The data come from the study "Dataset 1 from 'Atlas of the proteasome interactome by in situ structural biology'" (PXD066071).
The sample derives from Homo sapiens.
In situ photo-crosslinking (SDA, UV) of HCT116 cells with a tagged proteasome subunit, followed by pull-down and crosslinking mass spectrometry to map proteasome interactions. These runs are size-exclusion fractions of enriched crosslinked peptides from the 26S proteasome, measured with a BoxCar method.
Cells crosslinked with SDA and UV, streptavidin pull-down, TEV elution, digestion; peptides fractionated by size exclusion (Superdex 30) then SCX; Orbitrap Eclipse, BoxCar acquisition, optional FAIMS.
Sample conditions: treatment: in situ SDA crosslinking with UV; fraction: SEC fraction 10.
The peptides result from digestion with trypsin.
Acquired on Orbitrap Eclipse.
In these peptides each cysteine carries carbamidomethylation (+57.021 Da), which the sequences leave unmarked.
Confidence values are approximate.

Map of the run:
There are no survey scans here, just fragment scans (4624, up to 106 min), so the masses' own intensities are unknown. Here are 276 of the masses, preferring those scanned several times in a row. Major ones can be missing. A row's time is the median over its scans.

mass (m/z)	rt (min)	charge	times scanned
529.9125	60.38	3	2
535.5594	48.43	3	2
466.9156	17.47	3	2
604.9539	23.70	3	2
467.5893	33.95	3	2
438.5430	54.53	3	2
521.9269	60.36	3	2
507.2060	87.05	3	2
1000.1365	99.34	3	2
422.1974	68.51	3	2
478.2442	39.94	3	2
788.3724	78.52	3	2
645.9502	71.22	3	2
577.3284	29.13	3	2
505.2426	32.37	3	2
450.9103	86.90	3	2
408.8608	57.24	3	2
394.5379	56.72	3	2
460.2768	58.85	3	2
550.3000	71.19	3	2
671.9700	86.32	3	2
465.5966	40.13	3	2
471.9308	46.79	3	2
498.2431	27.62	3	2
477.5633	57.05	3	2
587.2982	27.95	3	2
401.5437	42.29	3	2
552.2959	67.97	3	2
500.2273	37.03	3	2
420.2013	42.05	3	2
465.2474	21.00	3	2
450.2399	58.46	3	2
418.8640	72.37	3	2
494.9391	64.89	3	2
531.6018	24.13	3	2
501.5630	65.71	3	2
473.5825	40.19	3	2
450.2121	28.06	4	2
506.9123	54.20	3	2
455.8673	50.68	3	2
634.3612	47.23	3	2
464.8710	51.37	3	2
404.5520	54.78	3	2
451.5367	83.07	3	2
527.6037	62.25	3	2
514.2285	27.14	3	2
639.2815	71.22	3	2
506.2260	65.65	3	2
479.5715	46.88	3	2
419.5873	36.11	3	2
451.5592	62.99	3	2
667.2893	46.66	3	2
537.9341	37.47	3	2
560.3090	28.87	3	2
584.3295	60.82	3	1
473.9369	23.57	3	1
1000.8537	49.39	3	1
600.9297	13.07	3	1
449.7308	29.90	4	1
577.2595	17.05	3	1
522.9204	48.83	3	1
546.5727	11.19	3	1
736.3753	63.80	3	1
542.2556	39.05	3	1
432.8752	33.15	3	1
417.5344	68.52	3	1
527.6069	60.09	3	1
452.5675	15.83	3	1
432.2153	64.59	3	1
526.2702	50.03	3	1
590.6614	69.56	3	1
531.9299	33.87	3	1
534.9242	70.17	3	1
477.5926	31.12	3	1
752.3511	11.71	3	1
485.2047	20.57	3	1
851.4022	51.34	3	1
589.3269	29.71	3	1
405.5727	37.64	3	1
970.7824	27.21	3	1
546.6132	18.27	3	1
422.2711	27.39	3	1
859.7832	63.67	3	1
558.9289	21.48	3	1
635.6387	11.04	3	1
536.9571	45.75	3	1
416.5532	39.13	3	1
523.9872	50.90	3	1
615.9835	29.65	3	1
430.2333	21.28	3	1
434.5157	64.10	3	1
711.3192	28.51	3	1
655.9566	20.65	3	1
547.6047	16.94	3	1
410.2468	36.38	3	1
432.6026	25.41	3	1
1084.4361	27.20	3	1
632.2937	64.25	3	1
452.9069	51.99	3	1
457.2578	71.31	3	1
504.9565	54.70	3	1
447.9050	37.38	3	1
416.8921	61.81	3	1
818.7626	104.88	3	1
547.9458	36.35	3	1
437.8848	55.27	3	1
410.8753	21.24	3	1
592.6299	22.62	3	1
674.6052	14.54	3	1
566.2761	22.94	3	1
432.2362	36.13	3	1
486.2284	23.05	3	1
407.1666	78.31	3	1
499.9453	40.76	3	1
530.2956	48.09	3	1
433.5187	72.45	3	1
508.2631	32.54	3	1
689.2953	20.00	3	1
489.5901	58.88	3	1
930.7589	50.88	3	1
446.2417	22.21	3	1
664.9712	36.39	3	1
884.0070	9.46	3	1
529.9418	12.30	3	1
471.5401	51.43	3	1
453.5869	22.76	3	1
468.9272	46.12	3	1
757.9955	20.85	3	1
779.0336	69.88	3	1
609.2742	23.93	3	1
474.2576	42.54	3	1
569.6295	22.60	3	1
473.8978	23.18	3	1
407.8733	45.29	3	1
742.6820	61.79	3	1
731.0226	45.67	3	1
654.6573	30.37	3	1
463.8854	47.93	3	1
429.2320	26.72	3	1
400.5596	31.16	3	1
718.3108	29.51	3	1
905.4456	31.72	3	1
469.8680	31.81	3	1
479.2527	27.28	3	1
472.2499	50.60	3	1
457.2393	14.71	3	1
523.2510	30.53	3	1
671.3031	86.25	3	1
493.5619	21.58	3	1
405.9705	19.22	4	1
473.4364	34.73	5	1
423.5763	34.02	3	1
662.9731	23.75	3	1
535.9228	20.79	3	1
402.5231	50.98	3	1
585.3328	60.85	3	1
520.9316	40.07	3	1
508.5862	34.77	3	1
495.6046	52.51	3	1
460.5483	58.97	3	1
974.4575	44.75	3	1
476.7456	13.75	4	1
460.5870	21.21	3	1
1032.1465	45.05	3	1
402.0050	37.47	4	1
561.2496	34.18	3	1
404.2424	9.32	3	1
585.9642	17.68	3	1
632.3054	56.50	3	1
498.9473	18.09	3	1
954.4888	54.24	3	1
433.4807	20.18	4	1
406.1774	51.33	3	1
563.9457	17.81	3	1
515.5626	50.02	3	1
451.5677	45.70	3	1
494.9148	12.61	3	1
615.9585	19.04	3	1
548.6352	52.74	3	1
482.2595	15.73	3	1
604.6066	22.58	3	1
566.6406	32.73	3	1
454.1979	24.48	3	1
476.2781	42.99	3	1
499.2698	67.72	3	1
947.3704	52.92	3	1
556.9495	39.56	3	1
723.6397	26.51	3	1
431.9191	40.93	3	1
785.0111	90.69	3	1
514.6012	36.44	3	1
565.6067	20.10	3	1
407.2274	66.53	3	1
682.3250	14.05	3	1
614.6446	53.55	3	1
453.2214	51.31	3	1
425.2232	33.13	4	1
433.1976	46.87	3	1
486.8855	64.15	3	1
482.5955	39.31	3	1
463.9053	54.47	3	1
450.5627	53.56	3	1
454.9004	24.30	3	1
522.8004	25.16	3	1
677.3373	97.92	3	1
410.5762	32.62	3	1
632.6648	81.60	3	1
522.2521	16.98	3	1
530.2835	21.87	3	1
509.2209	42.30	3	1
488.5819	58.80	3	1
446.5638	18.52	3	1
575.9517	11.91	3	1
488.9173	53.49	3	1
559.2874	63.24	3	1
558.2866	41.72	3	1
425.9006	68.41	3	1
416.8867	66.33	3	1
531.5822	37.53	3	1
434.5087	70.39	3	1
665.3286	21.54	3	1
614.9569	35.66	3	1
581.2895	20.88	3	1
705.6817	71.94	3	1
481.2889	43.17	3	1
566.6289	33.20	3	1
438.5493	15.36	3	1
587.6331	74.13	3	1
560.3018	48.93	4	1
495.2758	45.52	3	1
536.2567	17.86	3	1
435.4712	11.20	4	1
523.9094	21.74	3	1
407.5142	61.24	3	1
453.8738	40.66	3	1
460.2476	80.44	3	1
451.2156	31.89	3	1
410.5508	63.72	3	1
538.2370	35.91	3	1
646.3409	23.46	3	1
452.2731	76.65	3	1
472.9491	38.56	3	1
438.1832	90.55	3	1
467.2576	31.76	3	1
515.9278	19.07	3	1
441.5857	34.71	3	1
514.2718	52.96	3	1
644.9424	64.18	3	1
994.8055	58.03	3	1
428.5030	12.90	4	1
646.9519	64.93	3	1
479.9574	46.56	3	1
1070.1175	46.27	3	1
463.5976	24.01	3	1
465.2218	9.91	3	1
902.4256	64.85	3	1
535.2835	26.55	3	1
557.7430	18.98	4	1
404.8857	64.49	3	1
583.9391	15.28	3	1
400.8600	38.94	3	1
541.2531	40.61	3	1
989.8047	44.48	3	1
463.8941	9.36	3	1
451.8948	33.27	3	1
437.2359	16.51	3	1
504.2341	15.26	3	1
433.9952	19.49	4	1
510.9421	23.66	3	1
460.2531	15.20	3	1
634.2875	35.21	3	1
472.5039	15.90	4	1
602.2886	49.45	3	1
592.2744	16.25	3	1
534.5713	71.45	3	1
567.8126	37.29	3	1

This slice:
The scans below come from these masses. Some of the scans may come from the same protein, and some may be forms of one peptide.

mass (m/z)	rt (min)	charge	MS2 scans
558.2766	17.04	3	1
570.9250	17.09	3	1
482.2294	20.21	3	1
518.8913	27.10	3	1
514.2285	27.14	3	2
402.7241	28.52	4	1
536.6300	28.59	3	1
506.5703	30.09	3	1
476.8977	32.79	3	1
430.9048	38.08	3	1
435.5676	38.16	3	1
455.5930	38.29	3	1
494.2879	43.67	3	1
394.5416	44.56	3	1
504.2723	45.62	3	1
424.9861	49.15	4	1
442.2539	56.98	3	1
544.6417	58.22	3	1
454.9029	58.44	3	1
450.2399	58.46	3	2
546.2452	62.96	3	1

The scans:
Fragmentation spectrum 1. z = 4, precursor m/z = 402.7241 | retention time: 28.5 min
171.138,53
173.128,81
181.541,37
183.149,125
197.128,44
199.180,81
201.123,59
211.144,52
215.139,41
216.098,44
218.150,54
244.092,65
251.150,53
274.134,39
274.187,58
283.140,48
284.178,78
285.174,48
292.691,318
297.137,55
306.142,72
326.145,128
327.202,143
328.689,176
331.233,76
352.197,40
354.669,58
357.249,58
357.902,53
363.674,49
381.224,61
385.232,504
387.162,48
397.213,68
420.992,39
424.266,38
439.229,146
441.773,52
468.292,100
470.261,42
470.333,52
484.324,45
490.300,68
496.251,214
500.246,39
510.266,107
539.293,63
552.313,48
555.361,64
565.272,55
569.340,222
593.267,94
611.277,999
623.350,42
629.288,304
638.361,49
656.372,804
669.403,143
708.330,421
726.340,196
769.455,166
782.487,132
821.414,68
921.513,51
Assignments:
internal PI-CO 183.149
y2-NH3 201.123
internal PI 211.144
a2 215.139
y2 218.150
internal HL 251.150
y5^2 285.174
b5-H2O^2 306.142
internal STH 326.145
y9^3 327.202
y6^2 328.689
y3 331.233
internal THL 352.197
b6-H2O^2 354.669
b6^2 363.674
b3-H2O 381.224
y7^2 385.232
internal RDD 387.162
internal ISTH 439.229
y8^2 441.773
y4 468.292
y9^2 490.300
b4-H2O 496.251
internal LRDD 500.246
y5-NH3 552.313
y5 569.340
b5-H2O 611.277
b5 629.288
y6-H2O 638.361
y6 656.372
b6-H2O 708.330
b6 726.340
y7 769.455
b7-H2O 821.414
Top hit: ELRDDPIISTHLAK
Confidence: confident

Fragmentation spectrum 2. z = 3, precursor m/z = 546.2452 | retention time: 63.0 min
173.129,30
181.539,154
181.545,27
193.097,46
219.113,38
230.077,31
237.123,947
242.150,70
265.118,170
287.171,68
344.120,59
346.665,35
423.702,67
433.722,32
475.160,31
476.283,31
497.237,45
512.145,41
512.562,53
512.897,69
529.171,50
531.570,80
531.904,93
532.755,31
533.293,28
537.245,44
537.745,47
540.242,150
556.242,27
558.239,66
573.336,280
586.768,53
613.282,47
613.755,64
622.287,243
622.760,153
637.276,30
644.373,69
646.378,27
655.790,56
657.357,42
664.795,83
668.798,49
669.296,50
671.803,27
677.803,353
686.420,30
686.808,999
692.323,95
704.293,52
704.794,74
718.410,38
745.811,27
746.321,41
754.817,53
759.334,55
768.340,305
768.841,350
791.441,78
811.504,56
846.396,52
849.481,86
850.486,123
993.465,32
Assignments: nothing assigned
Top hit: unknown

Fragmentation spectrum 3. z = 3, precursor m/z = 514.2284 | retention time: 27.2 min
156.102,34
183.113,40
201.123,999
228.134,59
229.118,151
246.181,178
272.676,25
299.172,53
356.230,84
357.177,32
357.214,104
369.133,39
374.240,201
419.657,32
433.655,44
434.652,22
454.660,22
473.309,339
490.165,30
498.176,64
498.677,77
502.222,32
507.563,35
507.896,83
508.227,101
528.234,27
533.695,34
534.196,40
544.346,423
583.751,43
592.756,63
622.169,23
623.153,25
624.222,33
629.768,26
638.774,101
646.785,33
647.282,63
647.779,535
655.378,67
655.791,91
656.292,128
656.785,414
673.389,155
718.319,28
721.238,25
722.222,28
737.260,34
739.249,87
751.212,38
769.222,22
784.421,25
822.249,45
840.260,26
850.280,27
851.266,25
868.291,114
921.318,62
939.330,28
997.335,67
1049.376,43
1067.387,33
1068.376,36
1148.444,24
Assignments:
a2 201.123
internal VQ 228.134
b2 229.118
y2 246.181
y5^2 272.676
internal AVQ 299.172
y3-H2O 356.230
b3 357.177
y3-NH3 357.214
y3 374.240
y4 473.309
prec-H2O^3 508.227
y9^2 528.234
y5 544.346
y10-H2O^2 583.751
y10^2 592.756
y11-H2O^2 647.779
y6-H2O 655.378
y11^2 656.785
y6 673.389
b6-H2O 721.238
b6-NH3 722.222
b6 739.249
y7-H2O 784.421
b7-H2O 850.280
b7-NH3 851.266
b7 868.291
b8 997.335
b9 1068.376
Top hit: DIQENDEEAVQVK with an aluminium ion in place of three protons (+23.958 Da); the site is not settled
Confidence: probable

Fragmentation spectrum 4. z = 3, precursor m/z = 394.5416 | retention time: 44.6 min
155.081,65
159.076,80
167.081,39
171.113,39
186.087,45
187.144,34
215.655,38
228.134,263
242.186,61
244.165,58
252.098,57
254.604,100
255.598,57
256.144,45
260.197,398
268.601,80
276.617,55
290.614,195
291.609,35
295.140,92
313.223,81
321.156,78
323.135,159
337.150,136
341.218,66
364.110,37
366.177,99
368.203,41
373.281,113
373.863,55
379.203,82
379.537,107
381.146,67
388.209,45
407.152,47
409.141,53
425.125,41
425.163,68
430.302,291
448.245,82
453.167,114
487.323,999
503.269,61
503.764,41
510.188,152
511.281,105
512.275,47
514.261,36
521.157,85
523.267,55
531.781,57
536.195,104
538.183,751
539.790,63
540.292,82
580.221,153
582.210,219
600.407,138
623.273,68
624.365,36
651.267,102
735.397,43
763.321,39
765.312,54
Assignments:
b2 159.076
y3^2 187.144
y4^2 215.655
internal LGG 228.134
y2-H2O 242.186
y5^2 244.165
y2 260.197
internal LGGL 341.218
y7-H2O^2 368.203
y3 373.281
y4 430.302
y9^2 448.245
y5 487.323
y10-H2O^2 503.269
y10-NH3^2 503.764
y10^2 512.275
y11-H2O^2 531.781
b6 582.210
y6 600.407
y7-H2O 735.397
Top hit: TGQAAELGGLLK and an aluminium ion in place of three protons (+23.958 Da), position not fixed by the fragments
Confidence: probable

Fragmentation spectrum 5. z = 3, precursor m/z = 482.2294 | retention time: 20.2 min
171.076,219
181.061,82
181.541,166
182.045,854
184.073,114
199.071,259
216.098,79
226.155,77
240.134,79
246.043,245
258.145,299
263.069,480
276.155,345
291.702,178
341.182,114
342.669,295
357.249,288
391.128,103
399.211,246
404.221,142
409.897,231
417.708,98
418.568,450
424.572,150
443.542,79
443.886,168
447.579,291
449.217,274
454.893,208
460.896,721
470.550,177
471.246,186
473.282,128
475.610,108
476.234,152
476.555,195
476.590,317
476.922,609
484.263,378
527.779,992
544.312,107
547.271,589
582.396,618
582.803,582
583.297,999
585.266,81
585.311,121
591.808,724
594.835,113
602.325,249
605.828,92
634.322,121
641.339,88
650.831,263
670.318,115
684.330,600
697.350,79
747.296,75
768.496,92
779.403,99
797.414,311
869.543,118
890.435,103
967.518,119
Assignments:
b2-CH4SO 199.071
internal QS 216.098
y2-H2O 258.145
b2 263.069
y2 276.155
y6^2 342.669
b3 391.128
y7^2 399.211
y12^3 443.886
prec-CH4SO^3 460.896
y4 476.234
prec-NH3^3 476.555
y9^2 484.263
y10^2 527.779
y5 547.271
y11-H2O^2 582.803
y11-NH3^2 583.297
b11^2 585.266
y11^2 591.808
y6 684.330
b7-CH4SO 697.350
y7-H2O 779.403
y7 797.414
y9 967.518
Top hit: DM[+15.9949]QSGIIHAAEEK
Confidence: confident

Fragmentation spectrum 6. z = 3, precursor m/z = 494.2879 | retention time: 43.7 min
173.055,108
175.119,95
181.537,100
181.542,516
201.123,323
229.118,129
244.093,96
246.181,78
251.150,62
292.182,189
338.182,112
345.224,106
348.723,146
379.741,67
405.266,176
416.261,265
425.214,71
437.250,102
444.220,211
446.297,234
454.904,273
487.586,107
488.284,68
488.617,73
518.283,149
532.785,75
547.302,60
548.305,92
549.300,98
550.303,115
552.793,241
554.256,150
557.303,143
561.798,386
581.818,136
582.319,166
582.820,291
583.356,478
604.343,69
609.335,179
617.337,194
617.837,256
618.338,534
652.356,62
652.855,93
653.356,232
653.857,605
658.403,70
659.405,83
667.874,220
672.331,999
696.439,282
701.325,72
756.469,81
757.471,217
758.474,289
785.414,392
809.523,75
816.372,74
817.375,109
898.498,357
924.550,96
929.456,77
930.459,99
Assignments:
internal SI 201.123
internal ID 229.118
y2 246.181
internal LH 251.150
y5^2 292.182
internal LHS 338.182
y6^2 348.723
y7^2 405.266
internal HSIV 437.250
b4 444.220
y4 446.297
prec-H2O^3 488.284
prec-NH3^3 488.617
b9^2 518.283
b10-H2O^2 552.793
b5 557.303
b10^2 561.798
y5 583.356
b11-H2O^2 609.335
b11^2 618.338
b12^2 667.874
b6 672.331
y6 696.439
b7 785.414
y7 809.523
b8 898.498
y8 924.550
Top hit: REASIDILHSIVK
Confidence: confident

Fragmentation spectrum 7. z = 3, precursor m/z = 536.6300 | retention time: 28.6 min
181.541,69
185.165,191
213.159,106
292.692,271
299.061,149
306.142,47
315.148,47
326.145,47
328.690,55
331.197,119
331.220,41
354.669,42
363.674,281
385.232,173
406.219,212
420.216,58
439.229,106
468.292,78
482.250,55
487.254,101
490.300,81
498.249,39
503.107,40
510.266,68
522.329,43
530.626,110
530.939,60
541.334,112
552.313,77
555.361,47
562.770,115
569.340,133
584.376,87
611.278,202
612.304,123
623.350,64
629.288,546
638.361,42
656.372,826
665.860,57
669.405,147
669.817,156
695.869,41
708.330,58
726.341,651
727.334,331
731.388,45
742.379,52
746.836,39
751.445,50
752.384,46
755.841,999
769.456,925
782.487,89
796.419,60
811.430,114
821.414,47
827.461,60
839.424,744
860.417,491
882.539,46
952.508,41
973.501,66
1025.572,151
Same neutral mass as scan 1, at another charge and at about the same time. Shared peaks include that scan's b6^2, y4, y5, y6, y6^2, y7, y7^2 and y9^2.
Assignments:
b5-H2O^2 306.142
b5^2 315.148
internal STH 326.145
y6^2 328.690
b6-H2O^2 354.669
b6^2 363.674
y7^2 385.232
b7^2 420.216
internal ISTH 439.229
y4 468.292
y9^2 490.300
prec-H2O^3 530.626
y5-NH3 552.313
y5 569.340
b5-H2O 611.278
b5 629.288
y6-H2O 638.361
y6 656.372
b12^2 695.869
b6-H2O 708.330
b6 726.341
b13^2 731.388
y7-H2O 751.445
y7 769.456
a7 811.430
b7-H2O 821.414
b7 839.424
y8 882.539
b8 952.508
Top hit: ELRDDPIISTHLAK
Confidence: confident

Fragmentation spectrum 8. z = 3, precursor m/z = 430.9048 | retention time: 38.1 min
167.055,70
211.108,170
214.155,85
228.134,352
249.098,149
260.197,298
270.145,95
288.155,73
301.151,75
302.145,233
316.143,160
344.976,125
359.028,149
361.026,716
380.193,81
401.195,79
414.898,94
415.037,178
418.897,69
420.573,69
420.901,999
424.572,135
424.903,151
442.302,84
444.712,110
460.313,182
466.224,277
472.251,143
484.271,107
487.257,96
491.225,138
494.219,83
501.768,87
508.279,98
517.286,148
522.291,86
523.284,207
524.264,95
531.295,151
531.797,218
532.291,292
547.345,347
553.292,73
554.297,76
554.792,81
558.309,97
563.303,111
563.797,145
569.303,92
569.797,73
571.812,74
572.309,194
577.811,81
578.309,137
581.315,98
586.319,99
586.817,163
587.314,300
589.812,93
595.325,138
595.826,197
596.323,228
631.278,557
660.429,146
Assignments:
b2-NH3 211.108
b2 228.134
y2 260.197
internal ISS-H2O 270.145
internal ISS 288.155
b5^2 316.143
prec-H2O^3 424.903
y4-H2O 442.302
y4 460.313
a4 466.224
b4 494.219
y9-H2O^2 523.284
y9^2 532.291
y5 547.345
b10-H2O^2 563.797
y10-H2O^2 587.314
y10^2 596.323
b5 631.278
y6 660.429
Top hit: VQIEHISSLIK and an aluminium ion in place of three protons (+23.958 Da), position not fixed by the fragments
Confidence: probable

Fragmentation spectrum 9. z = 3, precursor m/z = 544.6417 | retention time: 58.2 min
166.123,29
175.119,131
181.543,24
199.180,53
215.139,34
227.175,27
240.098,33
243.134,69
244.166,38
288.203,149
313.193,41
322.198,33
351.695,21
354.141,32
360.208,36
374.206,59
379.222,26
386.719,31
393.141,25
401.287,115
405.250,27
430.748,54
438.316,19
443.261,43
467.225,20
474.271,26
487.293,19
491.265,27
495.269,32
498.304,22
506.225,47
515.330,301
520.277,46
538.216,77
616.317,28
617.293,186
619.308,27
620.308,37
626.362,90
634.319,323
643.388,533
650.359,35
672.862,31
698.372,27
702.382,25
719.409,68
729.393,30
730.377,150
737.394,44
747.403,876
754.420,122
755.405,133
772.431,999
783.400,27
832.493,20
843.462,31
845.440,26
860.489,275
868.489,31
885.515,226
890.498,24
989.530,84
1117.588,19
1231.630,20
Assignments:
y1 175.119
internal LL-CO 199.180
internal LE-CO 215.139
internal LL 227.175
internal LE 243.134
y2 288.203
y5^2 322.198
b6^2 374.206
y6^2 386.719
internal YDN 393.141
y3 401.287
b3 405.250
b7^2 430.748
y7^2 443.261
b8^2 495.269
y4-NH3 498.304
internal LYDN 506.225
y4 515.330
b4 520.277
b10^2 616.317
b5-NH3 617.293
y5-NH3 626.362
b5 634.319
y5 643.388
b11^2 672.862
a6 719.409
b6-NH3 730.377
b6 747.403
y6-H2O 754.420
y6-NH3 755.405
y6 772.431
a7 832.493
b7-NH3 843.462
b7 860.489
y7-NH3 868.489
y7 885.515
b8 989.530
b9 1117.588
b10 1231.630
Top hit: KLYDNLLEQNLIR
Confidence: confident

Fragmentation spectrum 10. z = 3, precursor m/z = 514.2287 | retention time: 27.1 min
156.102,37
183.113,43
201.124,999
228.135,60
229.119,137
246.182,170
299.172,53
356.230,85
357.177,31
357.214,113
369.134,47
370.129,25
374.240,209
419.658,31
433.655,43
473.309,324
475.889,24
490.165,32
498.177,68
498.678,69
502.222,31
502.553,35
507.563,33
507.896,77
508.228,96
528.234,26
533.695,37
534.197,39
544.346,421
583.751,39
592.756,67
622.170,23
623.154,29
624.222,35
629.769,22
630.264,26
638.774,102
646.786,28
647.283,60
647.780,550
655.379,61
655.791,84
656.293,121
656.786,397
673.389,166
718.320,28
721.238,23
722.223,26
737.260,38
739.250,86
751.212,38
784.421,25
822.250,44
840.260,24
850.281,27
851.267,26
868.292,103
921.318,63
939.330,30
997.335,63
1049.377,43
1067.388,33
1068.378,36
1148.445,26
Same precursor as scan 3 and at about the same time. Recurring here: that scan's y2, y3, y4, y5, y6, y9^2, y10^2 and y11^2.
Assignments:
a2 201.124
internal VQ 228.135
b2 229.119
y2 246.182
internal AVQ 299.172
y3-H2O 356.230
b3 357.177
y3-NH3 357.214
y3 374.240
y4 473.309
y12^3 475.889
prec-H2O^3 508.228
y9^2 528.234
y5 544.346
y10-H2O^2 583.751
y10^2 592.756
y11-H2O^2 647.780
y6-H2O 655.379
y11^2 656.786
y6 673.389
b6-H2O 721.238
b6-NH3 722.223
b6 739.250
y7-H2O 784.421
b7-H2O 850.281
b7-NH3 851.267
b7 868.292
b8 997.335
b9 1068.378
Top hit: DIQENDEEAVQVK, carrying an aluminium ion in place of three protons (+23.958 Da) at an undetermined site
Confidence: probable

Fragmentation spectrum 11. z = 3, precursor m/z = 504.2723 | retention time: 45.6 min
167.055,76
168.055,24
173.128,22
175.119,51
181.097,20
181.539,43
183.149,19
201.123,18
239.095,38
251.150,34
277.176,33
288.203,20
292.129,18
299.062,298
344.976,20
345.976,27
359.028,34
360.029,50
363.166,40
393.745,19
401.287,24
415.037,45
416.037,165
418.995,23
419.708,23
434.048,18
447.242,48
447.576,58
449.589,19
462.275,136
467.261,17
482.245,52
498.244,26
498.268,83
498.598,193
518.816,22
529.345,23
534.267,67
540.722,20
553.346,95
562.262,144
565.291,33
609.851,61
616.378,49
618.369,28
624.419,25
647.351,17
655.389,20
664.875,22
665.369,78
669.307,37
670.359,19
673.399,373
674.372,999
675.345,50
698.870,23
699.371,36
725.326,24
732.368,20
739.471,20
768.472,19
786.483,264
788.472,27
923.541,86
Assignments:
y1 175.119
internal LH 251.150
y2 288.203
b6^2 363.166
y7^2 393.745
y3 401.287
b7^2 419.708
y8^2 462.275
prec-H2O^3 498.268
prec-NH3^3 498.598
y9^2 518.816
y4 529.345
y11-H2O^2 609.851
y5 616.378
y6-H2O 655.389
y12-H2O^2 665.369
y6 673.399
y12^2 674.372
b6 725.326
y7-H2O 768.472
y7 786.483
y8 923.541
Top hit: YQ[-17.0265]EALHLGSQLLR
Confidence: possible

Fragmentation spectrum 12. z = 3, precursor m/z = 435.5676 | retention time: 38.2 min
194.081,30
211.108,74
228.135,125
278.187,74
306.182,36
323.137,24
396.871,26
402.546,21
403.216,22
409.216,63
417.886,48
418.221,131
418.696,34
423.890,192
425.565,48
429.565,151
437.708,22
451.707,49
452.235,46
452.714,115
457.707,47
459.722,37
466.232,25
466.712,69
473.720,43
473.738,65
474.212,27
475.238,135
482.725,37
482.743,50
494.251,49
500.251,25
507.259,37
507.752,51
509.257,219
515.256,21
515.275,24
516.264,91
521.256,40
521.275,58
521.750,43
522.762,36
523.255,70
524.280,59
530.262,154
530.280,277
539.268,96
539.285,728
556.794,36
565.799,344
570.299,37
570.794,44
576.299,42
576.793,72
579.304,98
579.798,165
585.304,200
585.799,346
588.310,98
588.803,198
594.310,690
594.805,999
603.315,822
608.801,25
Compared with scan 8, this peptide measures about 13.99 Da heavier. Recurring here: that scan's b2. Shifted by that mass, divided by the ion's charge: scan 8's b5^2 to 323.137, y9^2 to 539.285, y10^2 to 603.315.
Assignments:
b2-NH3 211.108
b2 228.135
b5^2 323.137
y10^3 402.546
prec-H2O^3 429.565
b8-H2O^2 457.707
b8^2 466.712
y8-H2O^2 473.738
y8^2 482.743
b9^2 523.255
y9-H2O^2 530.280
y9^2 539.285
b10-H2O^2 570.794
b10^2 579.798
y10-H2O^2 594.310
y10-NH3^2 594.805
y10^2 603.315
Top hit: VQIEHISSLIK with a calcium ion in place of two protons (+37.947 Da) (unlocalised)
Confidence: probable

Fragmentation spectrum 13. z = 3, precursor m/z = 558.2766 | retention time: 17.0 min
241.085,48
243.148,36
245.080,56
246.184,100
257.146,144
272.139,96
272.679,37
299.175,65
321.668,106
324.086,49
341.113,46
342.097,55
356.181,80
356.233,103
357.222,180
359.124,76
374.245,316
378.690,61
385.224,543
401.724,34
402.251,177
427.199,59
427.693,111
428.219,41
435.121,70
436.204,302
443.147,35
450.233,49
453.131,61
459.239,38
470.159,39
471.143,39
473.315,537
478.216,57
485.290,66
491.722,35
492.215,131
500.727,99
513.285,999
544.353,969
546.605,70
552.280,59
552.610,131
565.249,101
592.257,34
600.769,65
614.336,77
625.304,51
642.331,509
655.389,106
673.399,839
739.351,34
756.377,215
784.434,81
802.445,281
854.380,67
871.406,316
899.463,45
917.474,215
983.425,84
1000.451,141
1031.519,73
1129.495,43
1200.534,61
Relative to scan 10, the neutral mass is about 132.14 Da heavier. The peaks in common include scan 10's y2, y3, y4, y5 and y6. Moved by the same mass: scan 10's b6 to 871.406 (b7 here), b7 to 1000.451 (b8 here), b8 to 1129.495 (b9 here), b9 to 1200.534 (b10 here).
Assignments:
internal DE 245.080
y2 246.184
b4^2 257.146
b2 272.139
y5^2 272.679
internal AVQ 299.175
b5^2 321.668
internal END-H2O 341.113
y3-H2O 356.233
y3-NH3 357.222
internal END 359.124
y3 374.245
b6^2 378.690
b3 385.224
y7^2 401.724
b7-H2O^2 427.199
b7-NH3^2 427.693
internal EAVQ 428.219
b7^2 436.204
y8-H2O^2 450.233
y8^2 459.239
y4 473.315
a4 485.290
b8-H2O^2 491.722
b8-NH3^2 492.215
b8^2 500.727
b4 513.285
y5 544.353
prec-H2O^3 552.280
prec-NH3^3 552.610
b9^2 565.249
b10-NH3^2 592.257
b10^2 600.769
a5 614.336
b5-NH3 625.304
b5 642.331
y6-H2O 655.389
y6 673.399
b6-NH3 739.351
b6 756.377
y7-H2O 784.434
y7 802.445
b7-NH3 854.380
b7 871.406
y8-H2O 899.463
y8 917.474
b8-NH3 983.425
b8 1000.451
y9 1031.519
b9 1129.495
b10 1200.534
Top hit: RDIQENDEEAVQVK
Confidence: confident

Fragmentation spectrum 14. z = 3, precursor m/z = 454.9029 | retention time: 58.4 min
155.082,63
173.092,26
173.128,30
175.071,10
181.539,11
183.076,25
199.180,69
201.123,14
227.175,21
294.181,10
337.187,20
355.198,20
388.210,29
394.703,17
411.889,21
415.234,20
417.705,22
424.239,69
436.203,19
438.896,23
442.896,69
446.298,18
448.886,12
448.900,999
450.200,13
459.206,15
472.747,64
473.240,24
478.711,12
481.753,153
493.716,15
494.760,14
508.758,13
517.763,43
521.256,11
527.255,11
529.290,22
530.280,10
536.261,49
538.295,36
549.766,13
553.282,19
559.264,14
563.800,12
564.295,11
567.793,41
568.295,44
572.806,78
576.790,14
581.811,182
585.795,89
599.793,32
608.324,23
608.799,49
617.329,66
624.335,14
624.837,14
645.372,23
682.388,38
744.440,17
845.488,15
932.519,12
Against scan 6, the neutral mass is about 118.15 Da lighter. The peaks in common include that scan's y4. Moved by the same mass, divided by the ion's charge: scan 6's b9^2 to 459.206 (b8^2 here), b11^2 to 559.264 (b10^2 here), b12^2 to 608.799 (b11^2 here).
Assignments:
a2 173.092
internal SI-CO 173.128
b2-H2O 183.076
internal IL-CO 199.180
internal SI 201.123
internal IL 227.175
y10^3 388.210
y11^3 411.889
y4 446.298
prec-H2O^3 448.900
b8-H2O^2 450.200
b8^2 459.206
y8-H2O^2 472.747
y8-NH3^2 473.240
y8^2 481.753
b9-H2O^2 493.716
y9-H2O^2 529.290
y9^2 538.295
b10^2 559.264
y10-H2O^2 572.806
y10^2 581.811
b11-H2O^2 599.793
y11-H2O^2 608.324
b11^2 608.799
y11^2 617.329
Top hit: EASIDILHSIVK + a calcium ion in place of two protons (+37.947 Da) (site open)
Confidence: probable

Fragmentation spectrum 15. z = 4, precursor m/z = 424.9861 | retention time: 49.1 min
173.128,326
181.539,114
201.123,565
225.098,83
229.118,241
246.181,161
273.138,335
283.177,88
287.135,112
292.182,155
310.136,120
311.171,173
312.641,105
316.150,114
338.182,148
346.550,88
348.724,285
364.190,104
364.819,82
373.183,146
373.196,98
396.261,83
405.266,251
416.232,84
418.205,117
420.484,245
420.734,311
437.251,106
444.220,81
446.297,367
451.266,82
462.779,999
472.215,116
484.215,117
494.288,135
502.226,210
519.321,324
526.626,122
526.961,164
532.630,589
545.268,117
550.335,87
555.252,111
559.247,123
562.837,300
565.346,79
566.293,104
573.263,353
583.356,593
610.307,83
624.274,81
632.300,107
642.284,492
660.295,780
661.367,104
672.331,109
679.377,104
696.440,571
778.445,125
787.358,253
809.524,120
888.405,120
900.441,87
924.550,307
Compared with scan 6, this peptide measures about 216.07 Da heavier. The peaks in common include scan 6's y4, y5, y5^2, y6, y6^2, y7, y7^2 and y8. Shifted by that mass: scan 6's b4 to 660.295 (b6 here), b6 to 888.405 (b8 here).
Assignments:
internal SI-CO 173.128
internal SI 201.123
internal HS 225.098
internal ID 229.118
y2 246.181
y5-H2O^2 283.177
b5^2 287.135
y5^2 292.182
internal SID 316.150
internal LHS 338.182
y9^3 346.550
y6^2 348.724
b3 373.183
y7-H2O^2 396.261
y7^2 405.266
prec-H2O^4 420.484
prec-NH3^4 420.734
internal HSIV 437.251
internal REAS 444.220
y4 446.297
internal ILHS 451.266
y8^2 462.779
internal DREA 472.215
b4-H2O 484.215
y13^3 494.288
b4 502.226
y9^2 519.321
y14^3 532.630
a5 545.268
b5-H2O 555.252
y10^2 562.837
y5-H2O 565.346
b5 573.263
y5 583.356
a6 632.300
b6-H2O 642.284
b6 660.295
y6 696.440
y7 809.524
b8 888.405
y8 924.550
Top hit: TDREASIDILHSIVK
Confidence: confident

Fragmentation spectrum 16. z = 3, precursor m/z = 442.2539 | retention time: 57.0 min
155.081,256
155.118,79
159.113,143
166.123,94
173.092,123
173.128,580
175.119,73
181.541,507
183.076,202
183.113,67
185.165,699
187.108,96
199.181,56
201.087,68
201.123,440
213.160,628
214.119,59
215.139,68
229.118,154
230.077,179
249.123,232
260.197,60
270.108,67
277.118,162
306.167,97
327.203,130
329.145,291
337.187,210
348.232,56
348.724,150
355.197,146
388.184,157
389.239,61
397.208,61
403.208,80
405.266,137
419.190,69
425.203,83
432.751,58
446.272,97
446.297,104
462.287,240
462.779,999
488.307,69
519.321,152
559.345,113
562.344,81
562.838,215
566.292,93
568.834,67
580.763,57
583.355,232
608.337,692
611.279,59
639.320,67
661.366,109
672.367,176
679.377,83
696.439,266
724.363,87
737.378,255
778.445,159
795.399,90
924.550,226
Against scan 14, the neutral mass is about 37.95 Da lighter. The peaks in common include that scan's y4. Shifted by that mass, divided by the ion's charge: that scan's y8^2 to 462.779, y9^2 to 519.321, y10^2 to 562.838.
Assignments:
a2 173.092
b2-H2O 183.076
b2 201.087
y4-NH3^2 215.139
b3-H2O 270.108
y6^2 348.724
y7^2 405.266
y4 446.297
y8^2 462.779
y9^2 519.321
y10^2 562.838
y5 583.355
y6 696.439
y8 924.550
Top hit: EASIDILHSIVK
Confidence: confident

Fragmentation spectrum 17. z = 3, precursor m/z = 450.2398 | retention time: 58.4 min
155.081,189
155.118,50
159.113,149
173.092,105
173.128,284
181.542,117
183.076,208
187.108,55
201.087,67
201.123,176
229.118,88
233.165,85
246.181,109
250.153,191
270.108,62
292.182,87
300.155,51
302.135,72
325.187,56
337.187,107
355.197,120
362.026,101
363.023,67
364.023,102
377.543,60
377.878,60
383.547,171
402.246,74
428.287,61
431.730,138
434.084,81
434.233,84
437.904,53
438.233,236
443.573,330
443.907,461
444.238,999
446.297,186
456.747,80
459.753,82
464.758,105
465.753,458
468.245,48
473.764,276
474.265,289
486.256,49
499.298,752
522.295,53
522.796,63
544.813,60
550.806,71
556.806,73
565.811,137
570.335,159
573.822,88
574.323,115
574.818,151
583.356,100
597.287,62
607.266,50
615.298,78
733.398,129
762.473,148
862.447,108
Assignments:
a2 173.092
b2-H2O 183.076
b2 201.087
y2 246.181
b3-H2O 270.108
y5^2 292.182
y10^3 383.547
y4-H2O 428.287
prec-H2O^3 444.238
y4 446.297
y8-H2O^2 465.753
y9-H2O^2 522.295
y9-H2O^2 M+1 522.796
y10-H2O^2 565.811
y10^2 574.818
y5 583.356
Top hit: EASIDILHSIVK plus an aluminium ion in place of three protons (+23.958 Da), site not determined
Confidence: possible

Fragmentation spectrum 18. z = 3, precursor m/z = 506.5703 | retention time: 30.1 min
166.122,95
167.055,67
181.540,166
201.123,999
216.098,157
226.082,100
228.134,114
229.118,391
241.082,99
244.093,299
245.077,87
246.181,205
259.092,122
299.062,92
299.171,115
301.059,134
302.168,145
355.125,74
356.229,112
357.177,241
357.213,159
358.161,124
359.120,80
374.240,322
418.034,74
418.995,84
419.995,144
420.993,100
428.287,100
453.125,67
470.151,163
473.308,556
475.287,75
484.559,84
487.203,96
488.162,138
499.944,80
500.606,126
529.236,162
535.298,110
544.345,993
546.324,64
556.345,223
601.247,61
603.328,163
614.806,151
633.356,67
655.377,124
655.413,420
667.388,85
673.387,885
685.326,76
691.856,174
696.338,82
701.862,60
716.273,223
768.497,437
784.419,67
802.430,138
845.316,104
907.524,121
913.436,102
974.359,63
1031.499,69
Against scan 3, the neutral mass is about 22.97 Da lighter. The peaks in common include scan 3's b2, y2, y3, y4, y5 and y6. Shifted by that mass: that scan's b6 to 716.273, b7 to 845.316, b8 to 974.359.
Assignments:
a2 201.123
internal EN-CO 216.098
internal EN-H2O 226.082
internal VQ 228.134
b2 229.118
internal Q[+0.9840]E-H2O 241.082
internal EN 244.093
internal DE 245.077
y2 246.181
internal Q[+0.9840]E 259.092
internal AVQ 299.171
y3-H2O 356.229
y3-NH3 357.213
b3 358.161
internal END 359.120
y3 374.240
y4 473.308
b4 487.203
internal Q[+0.9840]END 488.162
y5 544.345
b5 601.247
y6-H2O 655.377
y6 673.387
b6 716.273
y7-H2O 784.419
y7 802.430
b7 845.316
b8 974.359
y9 1031.499
Top hit: DIQ[+0.9840]ENDEEAVQVK
Confidence: probable

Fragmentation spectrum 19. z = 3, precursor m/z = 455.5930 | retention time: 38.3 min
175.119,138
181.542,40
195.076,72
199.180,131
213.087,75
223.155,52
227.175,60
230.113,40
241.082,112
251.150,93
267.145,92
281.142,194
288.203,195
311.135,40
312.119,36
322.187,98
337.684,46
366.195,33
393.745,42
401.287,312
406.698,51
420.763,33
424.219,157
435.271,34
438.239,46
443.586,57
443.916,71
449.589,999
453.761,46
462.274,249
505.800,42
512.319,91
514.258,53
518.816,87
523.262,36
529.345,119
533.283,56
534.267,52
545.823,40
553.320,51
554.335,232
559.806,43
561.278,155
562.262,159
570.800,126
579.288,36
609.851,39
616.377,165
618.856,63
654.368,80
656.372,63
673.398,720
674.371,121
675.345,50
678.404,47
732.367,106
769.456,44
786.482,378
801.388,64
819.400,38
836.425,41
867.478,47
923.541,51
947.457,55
Assignments:
y1 175.119
internal LL-CO 199.180
internal LH-CO 223.155
internal LL 227.175
a2 230.113
b2-NH3 241.082
internal LH 251.150
b5-H2O^2 281.142
y2 288.203
b3-H2O 311.135
b3-NH3 312.119
internal ALH 322.187
b6-H2O^2 337.684
b7-H2O^2 366.195
y7^2 393.745
y3 401.287
b4-H2O 424.219
internal ALHL 435.271
prec-H2O^3 449.589
y8-NH3^2 453.761
y8^2 462.274
y4-NH3 512.319
y9^2 518.816
y4 529.345
y10-NH3^2 545.823
y10^2 554.335
b5-H2O 561.278
b5-NH3 562.262
b5 579.288
y11-H2O^2 609.851
y5 616.377
y11^2 618.856
y6-NH3 656.372
y6 673.398
b6-NH3 675.345
b7-NH3 732.367
y7-NH3 769.456
y7 786.482
b8-NH3 819.400
b8 836.425
y8 923.541
b9-NH3 947.457
Top hit: QEALHLGSQLLR
Confidence: confident

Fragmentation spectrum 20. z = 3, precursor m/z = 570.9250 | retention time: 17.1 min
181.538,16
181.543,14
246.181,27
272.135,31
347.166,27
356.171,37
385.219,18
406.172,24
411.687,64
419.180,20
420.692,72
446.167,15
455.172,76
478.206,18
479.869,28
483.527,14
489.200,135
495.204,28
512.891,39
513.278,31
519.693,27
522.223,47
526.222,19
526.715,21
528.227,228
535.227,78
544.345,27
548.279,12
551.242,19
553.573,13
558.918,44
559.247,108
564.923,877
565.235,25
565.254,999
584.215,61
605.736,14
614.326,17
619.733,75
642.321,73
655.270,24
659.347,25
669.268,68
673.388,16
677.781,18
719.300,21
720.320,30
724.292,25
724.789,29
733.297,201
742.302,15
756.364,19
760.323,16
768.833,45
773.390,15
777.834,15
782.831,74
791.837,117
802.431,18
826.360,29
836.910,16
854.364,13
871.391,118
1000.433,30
Relative to scan 13, this peptide measures about 37.95 Da heavier. The peaks in common include scan 13's b3, b4, b5, b6, b7, b8, y2 and y5. Moved by the same mass, divided by the ion's charge: that scan's b9^2 to 584.215, b10^2 to 619.733, y7^2 to 420.692, y8^2 to 478.206.
Assignments:
y2 246.181
b2 272.135
y6-H2O^2 347.166
y6^2 356.171
b3 385.219
y7-H2O^2 411.687
y7^2 420.692
y8^2 478.206
b4 513.278
y9-H2O^2 526.222
y9-NH3^2 526.715
y9^2 535.227
y5 544.345
prec-H2O^3 564.923
prec-NH3^3 565.254
b9^2 584.215
a5 614.326
b10^2 619.733
b5 642.321
y11-NH3^2 655.270
b11^2 669.268
y12^2 720.320
b12-H2O^2 724.292
b12-NH3^2 724.789
b12^2 733.297
b6 756.364
y13-H2O^2 768.833
y13^2 777.834
b13^2 782.831
b7-NH3 854.364
b7 871.391
b8 1000.433
Top hit: RDIQENDEEAVQVK + a calcium ion in place of two protons (+37.947 Da) (site open)
Confidence: probable

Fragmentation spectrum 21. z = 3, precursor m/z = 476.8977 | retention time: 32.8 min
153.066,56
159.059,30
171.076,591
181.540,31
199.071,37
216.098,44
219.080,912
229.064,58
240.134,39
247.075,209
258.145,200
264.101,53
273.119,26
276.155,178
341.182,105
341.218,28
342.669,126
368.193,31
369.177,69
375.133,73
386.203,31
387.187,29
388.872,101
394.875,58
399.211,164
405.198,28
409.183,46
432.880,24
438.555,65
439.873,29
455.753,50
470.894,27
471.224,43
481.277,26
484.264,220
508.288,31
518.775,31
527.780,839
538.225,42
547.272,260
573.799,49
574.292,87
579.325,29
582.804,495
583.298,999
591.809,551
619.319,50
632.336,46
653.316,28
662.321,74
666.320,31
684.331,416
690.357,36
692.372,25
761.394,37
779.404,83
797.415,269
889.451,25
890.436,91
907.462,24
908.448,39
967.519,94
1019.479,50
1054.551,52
Compared with scan 5, the neutral mass is about 16.00 Da lighter. Recurring here: scan 5's y6, y6^2, y7, y7^2, y9, y9^2, y10^2 and y11^2. Shifted by that mass, divided by the ion's charge: that scan's b2 to 247.075, b3 to 375.133, y12^3 to 438.555.
Assignments:
internal QS 216.098
a2 219.080
b2-H2O 229.064
b2 247.075
y2-H2O 258.145
internal QSG 273.119
y2 276.155
y6^2 342.669
b3 375.133
internal QSGI 386.203
y3-H2O 387.187
y11^3 394.875
y7^2 399.211
y3 405.198
internal HAAE 409.183
y12^3 438.555
y8^2 455.753
prec-H2O^3 470.894
prec-NH3^3 471.224
y9^2 484.264
y10-H2O^2 518.775
y10^2 527.780
y5 547.272
y11-H2O^2 582.804
y11-NH3^2 583.298
y11^2 591.809
y6-H2O 666.320
y6 684.331
y7-H2O 779.404
y7 797.415
y9 967.519
y10 1054.551
Top hit: DMQSGIIHAAEEK
Confidence: confident

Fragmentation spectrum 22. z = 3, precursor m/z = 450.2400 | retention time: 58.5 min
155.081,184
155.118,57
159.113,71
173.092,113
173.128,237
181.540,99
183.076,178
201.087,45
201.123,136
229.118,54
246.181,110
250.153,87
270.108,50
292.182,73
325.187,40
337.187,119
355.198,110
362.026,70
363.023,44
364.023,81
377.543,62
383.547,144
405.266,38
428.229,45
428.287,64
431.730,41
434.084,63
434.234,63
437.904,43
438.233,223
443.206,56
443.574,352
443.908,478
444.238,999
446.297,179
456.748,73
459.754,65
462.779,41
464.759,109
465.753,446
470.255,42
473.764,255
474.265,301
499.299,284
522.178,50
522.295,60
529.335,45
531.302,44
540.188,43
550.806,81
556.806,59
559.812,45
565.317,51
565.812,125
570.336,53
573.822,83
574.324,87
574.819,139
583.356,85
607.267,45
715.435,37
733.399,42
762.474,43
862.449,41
Against scan 16, this peptide measures about 23.96 Da heavier. The peaks in common include that scan's b2, y4, y5 and y7^2. Shifted by that mass, divided by the ion's charge: scan 16's y9^2 to 531.302, y10^2 to 574.819.
Assignments:
a2 173.092
b2-H2O 183.076
b2 201.087
y2 246.181
b3-H2O 270.108
y5^2 292.182
y10^3 383.547
y7^2 405.266
y4-H2O 428.287
b8-H2O^2 443.206
prec-H2O^3 444.238
y4 446.297
y8-H2O^2 465.753
b5-H2O 522.178
y9-H2O^2 522.295
y9^2 531.302
b5 540.188
y10-H2O^2 565.812
y10^2 574.819
y5 583.356
Top hit: EASIDILHSIVK plus an aluminium ion in place of three protons (+23.958 Da), site not determined
Confidence: probable

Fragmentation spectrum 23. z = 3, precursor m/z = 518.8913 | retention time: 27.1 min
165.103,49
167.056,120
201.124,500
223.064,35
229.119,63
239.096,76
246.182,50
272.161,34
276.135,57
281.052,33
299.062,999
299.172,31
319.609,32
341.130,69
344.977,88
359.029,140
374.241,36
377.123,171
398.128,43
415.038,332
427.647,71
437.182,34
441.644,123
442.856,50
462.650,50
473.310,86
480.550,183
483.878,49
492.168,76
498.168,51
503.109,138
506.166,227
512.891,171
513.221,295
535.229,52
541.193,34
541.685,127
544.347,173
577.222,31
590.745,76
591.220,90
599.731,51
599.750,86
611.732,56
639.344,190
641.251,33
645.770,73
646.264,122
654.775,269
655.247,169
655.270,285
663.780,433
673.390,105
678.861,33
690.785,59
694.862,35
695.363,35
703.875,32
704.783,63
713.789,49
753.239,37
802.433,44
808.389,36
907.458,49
Compared with scan 20, this peptide measures about 156.10 Da lighter. Shared peaks include scan 20's y2, y5 and y9^2. Moved by the same mass: that scan's b3 to 229.119 (b2 here).
Assignments:
a2 201.124
b2 229.119
y2 246.182
internal AVQ 299.172
y3 374.241
y11^3 442.856
y4 473.310
y12^3 480.550
prec-H2O^3 512.891
prec-NH3^3 513.221
y9^2 535.229
y5 544.347
y10-H2O^2 590.745
y10^2 599.750
y11-H2O^2 654.775
y11-NH3^2 655.270
y11^2 663.780
y6 673.390
b6 753.239
y7 802.433
Top hit: DIQENDEEAVQVK with a calcium ion in place of two protons (+37.947 Da) (unlocalised)
Confidence: probable

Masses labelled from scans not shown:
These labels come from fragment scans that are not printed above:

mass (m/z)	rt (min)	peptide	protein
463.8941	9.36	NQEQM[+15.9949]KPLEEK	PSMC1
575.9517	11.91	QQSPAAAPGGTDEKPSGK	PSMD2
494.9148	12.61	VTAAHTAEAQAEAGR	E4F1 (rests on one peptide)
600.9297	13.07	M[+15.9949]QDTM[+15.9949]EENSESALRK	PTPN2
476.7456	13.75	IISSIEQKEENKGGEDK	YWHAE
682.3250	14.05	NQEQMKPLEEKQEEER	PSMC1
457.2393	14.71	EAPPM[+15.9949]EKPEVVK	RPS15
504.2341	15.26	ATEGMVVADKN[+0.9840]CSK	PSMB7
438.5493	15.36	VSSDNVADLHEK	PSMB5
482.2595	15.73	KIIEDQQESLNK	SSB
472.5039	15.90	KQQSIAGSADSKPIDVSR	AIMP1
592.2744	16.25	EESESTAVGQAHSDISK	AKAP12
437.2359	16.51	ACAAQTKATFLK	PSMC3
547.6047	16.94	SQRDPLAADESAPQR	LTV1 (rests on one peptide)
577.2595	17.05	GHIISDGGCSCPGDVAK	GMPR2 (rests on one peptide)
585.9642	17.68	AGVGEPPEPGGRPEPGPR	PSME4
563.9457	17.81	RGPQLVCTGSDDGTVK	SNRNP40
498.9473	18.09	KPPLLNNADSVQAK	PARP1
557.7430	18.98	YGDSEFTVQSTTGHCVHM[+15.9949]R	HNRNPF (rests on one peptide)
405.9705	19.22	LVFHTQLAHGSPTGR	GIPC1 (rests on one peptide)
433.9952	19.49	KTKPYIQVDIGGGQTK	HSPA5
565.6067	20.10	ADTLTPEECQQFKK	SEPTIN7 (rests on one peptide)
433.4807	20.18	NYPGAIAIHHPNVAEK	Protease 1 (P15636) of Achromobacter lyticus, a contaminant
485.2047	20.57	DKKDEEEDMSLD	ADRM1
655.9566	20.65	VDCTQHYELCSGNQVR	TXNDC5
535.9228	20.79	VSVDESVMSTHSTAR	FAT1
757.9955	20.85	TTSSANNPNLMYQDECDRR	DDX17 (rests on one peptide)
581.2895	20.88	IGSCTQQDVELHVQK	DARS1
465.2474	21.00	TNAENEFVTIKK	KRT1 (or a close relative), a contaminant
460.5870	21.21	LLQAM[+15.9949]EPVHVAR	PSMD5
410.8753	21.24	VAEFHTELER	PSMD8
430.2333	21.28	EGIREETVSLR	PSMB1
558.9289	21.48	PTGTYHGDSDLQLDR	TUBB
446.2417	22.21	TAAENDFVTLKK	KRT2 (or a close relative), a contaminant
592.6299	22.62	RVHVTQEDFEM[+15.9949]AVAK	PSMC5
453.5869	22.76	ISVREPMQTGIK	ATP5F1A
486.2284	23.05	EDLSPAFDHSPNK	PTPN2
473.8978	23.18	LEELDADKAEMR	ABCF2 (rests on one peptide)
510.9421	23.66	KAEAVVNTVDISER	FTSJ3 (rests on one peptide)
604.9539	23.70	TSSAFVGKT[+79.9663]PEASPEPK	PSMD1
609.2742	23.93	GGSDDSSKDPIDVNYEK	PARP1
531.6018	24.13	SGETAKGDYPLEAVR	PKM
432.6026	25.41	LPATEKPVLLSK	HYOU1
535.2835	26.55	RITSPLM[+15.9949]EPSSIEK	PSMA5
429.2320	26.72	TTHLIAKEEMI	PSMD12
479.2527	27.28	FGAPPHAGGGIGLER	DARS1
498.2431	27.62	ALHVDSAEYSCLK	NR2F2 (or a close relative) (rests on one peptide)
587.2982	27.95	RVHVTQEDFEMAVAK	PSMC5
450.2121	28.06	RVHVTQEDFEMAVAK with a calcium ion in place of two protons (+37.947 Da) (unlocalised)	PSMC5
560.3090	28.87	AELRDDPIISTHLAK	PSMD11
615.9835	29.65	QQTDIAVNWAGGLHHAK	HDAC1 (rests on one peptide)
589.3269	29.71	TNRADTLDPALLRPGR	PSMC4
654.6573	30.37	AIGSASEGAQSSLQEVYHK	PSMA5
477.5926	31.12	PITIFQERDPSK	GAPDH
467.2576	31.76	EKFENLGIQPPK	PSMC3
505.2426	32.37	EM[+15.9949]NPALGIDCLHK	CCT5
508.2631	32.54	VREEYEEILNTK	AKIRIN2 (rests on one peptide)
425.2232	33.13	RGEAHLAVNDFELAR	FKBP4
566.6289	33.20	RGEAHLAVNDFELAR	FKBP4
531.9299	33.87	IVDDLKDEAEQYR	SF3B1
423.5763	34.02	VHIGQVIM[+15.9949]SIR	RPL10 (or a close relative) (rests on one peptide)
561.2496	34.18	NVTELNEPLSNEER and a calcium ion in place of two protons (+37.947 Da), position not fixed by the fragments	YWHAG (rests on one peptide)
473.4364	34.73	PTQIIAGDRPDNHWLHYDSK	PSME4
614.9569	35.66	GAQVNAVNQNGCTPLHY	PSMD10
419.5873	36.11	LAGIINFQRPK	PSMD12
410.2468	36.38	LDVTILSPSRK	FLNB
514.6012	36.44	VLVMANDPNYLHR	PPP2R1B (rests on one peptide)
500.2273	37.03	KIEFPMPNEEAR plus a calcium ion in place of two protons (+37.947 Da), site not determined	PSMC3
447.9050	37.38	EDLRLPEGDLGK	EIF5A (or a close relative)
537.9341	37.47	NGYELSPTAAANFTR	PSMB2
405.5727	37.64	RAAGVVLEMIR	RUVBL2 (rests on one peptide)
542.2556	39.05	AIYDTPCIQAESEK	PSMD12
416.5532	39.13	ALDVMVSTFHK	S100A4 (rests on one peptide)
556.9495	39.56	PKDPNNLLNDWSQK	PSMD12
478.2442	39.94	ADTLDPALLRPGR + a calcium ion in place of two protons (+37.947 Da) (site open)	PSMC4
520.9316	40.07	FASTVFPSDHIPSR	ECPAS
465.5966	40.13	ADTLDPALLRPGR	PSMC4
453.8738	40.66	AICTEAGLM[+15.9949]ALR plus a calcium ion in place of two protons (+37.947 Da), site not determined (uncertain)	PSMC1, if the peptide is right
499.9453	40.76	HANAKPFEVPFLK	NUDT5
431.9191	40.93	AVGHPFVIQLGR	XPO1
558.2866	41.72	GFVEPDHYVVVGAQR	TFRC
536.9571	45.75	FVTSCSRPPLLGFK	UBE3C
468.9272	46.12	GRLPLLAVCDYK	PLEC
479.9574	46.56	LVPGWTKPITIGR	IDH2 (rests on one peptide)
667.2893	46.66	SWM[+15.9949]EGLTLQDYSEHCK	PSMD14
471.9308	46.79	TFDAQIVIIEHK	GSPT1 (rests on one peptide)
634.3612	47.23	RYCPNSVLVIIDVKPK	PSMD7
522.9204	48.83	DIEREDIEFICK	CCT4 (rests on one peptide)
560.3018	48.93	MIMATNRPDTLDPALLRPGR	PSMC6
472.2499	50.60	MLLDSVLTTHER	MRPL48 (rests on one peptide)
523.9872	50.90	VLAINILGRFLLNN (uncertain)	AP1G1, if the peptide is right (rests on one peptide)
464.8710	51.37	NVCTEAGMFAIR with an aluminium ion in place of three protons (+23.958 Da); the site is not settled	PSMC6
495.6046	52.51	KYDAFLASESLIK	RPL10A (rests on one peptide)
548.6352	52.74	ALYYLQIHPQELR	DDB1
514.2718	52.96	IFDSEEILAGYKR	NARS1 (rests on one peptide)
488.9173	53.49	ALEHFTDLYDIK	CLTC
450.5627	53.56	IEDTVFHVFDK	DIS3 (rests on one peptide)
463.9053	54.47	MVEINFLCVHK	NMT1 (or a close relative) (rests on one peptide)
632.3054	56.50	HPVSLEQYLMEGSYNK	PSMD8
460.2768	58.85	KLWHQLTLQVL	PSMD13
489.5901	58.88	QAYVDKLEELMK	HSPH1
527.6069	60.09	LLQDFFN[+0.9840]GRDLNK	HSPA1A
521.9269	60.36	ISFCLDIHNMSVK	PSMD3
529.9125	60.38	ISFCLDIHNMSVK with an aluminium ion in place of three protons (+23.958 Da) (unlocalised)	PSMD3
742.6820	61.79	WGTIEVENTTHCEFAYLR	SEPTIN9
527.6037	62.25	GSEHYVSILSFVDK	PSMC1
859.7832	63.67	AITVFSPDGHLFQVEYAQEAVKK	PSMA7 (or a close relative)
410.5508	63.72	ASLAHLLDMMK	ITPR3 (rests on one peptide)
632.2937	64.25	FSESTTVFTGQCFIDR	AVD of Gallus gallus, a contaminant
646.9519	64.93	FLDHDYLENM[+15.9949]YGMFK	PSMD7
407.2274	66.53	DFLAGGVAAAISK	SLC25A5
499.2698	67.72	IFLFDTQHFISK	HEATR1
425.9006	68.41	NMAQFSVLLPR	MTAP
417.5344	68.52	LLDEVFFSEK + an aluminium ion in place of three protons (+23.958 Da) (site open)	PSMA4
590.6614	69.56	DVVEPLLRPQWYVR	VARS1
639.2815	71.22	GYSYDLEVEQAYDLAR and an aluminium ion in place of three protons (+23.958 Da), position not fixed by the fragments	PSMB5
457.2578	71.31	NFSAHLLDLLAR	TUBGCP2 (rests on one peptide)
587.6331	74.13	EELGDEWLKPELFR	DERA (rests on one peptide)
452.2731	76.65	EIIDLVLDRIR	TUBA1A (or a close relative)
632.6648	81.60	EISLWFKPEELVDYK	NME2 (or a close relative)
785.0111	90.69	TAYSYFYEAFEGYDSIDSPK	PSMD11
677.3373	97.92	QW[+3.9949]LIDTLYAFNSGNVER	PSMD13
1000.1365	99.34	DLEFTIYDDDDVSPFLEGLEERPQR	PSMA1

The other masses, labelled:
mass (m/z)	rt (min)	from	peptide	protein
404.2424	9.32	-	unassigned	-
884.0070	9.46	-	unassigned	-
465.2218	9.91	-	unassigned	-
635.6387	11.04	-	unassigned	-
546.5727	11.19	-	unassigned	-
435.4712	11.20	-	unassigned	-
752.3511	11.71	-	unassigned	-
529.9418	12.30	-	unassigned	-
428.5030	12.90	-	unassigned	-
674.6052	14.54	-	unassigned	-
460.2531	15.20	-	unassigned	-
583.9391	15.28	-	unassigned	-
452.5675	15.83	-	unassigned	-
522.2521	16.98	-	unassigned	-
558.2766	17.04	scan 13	RDIQENDEEAVQVK	PSMD11
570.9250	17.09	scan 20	RDIQENDEEAVQVK plus a calcium ion in place of two protons (+37.947 Da), site not determined	PSMD11
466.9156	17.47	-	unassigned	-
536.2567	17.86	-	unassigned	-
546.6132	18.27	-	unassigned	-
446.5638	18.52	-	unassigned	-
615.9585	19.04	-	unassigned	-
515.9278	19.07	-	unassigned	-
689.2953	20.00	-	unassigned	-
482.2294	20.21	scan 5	DM[+15.9949]QSGIIHAAEEK	PSMD11
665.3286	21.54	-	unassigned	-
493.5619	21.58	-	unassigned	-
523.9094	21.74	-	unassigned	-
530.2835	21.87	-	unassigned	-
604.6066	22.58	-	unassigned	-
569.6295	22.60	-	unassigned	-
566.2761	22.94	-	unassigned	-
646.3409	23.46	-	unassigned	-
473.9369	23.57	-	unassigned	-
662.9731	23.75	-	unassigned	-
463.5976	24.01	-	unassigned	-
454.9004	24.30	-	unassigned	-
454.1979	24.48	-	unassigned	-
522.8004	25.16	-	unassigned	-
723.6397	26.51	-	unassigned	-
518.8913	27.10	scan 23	DIQENDEEAVQVK and a calcium ion in place of two protons (+37.947 Da), position not fixed by the fragments	PSMD11
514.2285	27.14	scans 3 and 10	DIQENDEEAVQVK plus an aluminium ion in place of three protons (+23.958 Da), site not determined	PSMD11
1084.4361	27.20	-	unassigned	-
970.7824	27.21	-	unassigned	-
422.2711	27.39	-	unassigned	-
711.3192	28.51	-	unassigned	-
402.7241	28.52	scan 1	ELRDDPIISTHLAK	PSMD11
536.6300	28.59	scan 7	ELRDDPIISTHLAK	PSMD11
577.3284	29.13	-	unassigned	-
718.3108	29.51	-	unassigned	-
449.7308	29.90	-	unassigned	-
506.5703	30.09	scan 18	DIQ[+0.9840]ENDEEAVQVK	PSMD11
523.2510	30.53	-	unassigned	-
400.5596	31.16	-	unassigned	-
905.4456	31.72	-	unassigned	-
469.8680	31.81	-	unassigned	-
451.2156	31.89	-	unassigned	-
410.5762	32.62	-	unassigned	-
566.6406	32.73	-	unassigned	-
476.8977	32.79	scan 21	DMQSGIIHAAEEK	PSMD11
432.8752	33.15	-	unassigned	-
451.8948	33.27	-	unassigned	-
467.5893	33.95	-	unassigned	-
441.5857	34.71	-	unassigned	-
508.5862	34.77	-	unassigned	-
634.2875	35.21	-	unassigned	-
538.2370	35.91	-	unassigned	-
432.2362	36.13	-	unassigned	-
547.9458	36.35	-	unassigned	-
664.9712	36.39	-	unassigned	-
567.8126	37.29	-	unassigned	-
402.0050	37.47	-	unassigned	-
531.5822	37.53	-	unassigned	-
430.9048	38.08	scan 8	VQIEHISSLIK with an aluminium ion in place of three protons (+23.958 Da); the site is not settled	PSMD11
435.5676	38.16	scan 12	VQIEHISSLIK with a calcium ion in place of two protons (+37.947 Da) (unlocalised)	PSMD11
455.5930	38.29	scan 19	QEALHLGSQLLR	PSMD11
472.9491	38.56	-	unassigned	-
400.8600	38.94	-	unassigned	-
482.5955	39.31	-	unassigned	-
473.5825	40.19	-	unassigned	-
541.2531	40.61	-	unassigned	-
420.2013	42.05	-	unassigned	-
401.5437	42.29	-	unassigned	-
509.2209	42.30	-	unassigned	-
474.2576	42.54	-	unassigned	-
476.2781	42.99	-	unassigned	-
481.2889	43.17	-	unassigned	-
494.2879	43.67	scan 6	REASIDILHSIVK	PSMD11
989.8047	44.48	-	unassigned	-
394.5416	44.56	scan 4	TGQAAELGGLLK with an aluminium ion in place of three protons (+23.958 Da) (unlocalised)	PSMD11
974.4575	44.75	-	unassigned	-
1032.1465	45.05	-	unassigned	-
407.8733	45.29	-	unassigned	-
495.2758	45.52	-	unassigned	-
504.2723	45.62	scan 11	YQ[-17.0265]EALHLGSQLLR (only a guess)	PSMD11, if the peptide is right
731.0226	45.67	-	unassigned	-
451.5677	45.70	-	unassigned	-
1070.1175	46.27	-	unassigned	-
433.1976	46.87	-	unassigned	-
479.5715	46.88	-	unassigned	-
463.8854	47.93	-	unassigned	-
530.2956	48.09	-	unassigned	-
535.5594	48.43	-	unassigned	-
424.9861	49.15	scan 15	TDREASIDILHSIVK	PSMD11
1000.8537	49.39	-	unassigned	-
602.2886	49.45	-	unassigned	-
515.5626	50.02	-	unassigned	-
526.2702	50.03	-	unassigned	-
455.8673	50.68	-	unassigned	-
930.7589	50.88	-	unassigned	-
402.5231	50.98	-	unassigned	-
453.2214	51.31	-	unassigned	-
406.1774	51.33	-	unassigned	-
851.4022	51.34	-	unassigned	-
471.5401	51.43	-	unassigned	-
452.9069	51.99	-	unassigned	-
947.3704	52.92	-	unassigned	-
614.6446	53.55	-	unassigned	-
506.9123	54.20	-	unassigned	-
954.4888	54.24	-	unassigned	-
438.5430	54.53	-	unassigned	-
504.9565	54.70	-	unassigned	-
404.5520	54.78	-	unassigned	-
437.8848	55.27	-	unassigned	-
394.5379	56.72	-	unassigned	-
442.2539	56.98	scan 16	EASIDILHSIVK	PSMD11
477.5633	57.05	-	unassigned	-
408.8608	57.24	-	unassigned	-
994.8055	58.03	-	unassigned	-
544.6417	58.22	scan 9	KLYDNLLEQNLIR	PSMD11
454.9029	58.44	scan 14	EASIDILHSIVK and a calcium ion in place of two protons (+37.947 Da), position not fixed by the fragments	PSMD11
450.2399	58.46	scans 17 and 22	EASIDILHSIVK + an aluminium ion in place of three protons (+23.958 Da) (site open)	PSMD11
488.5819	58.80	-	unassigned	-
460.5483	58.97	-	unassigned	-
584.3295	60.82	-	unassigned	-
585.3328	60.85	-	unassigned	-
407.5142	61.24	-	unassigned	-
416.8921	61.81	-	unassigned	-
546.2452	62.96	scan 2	unassigned	-
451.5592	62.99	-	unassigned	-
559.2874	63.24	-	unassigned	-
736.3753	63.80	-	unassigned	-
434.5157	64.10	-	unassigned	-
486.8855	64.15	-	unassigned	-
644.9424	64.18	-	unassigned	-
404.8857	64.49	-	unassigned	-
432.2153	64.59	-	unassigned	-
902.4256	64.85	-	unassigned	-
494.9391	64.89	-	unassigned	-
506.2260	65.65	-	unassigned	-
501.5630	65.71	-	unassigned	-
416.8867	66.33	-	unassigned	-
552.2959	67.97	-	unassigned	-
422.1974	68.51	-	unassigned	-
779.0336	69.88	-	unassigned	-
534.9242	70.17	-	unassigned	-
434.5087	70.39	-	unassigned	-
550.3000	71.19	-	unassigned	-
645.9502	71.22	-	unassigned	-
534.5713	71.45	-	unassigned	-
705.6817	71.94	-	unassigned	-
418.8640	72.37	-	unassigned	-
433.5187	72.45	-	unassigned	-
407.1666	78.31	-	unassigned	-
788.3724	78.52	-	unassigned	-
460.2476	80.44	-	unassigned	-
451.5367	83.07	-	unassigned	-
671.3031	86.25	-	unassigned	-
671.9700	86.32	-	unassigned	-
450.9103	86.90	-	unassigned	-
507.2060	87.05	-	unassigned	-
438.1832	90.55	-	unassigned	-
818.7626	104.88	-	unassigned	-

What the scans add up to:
- Scans 1, 3, 4, 5, 6, 7, 8, 9, 10, 12, 13, 14, 15, 16, 18, 19, 20, 21, 22 and 23: 11 peptides of 26S proteasome non-ATPase regulatory subunit 11 (PSMD11, O00231). These scans cover residues 18-46, 60-71, 144-155, 211-223, 312-337 and 345-355 of its 422 residues. Scans 11 and 17 may belong here too.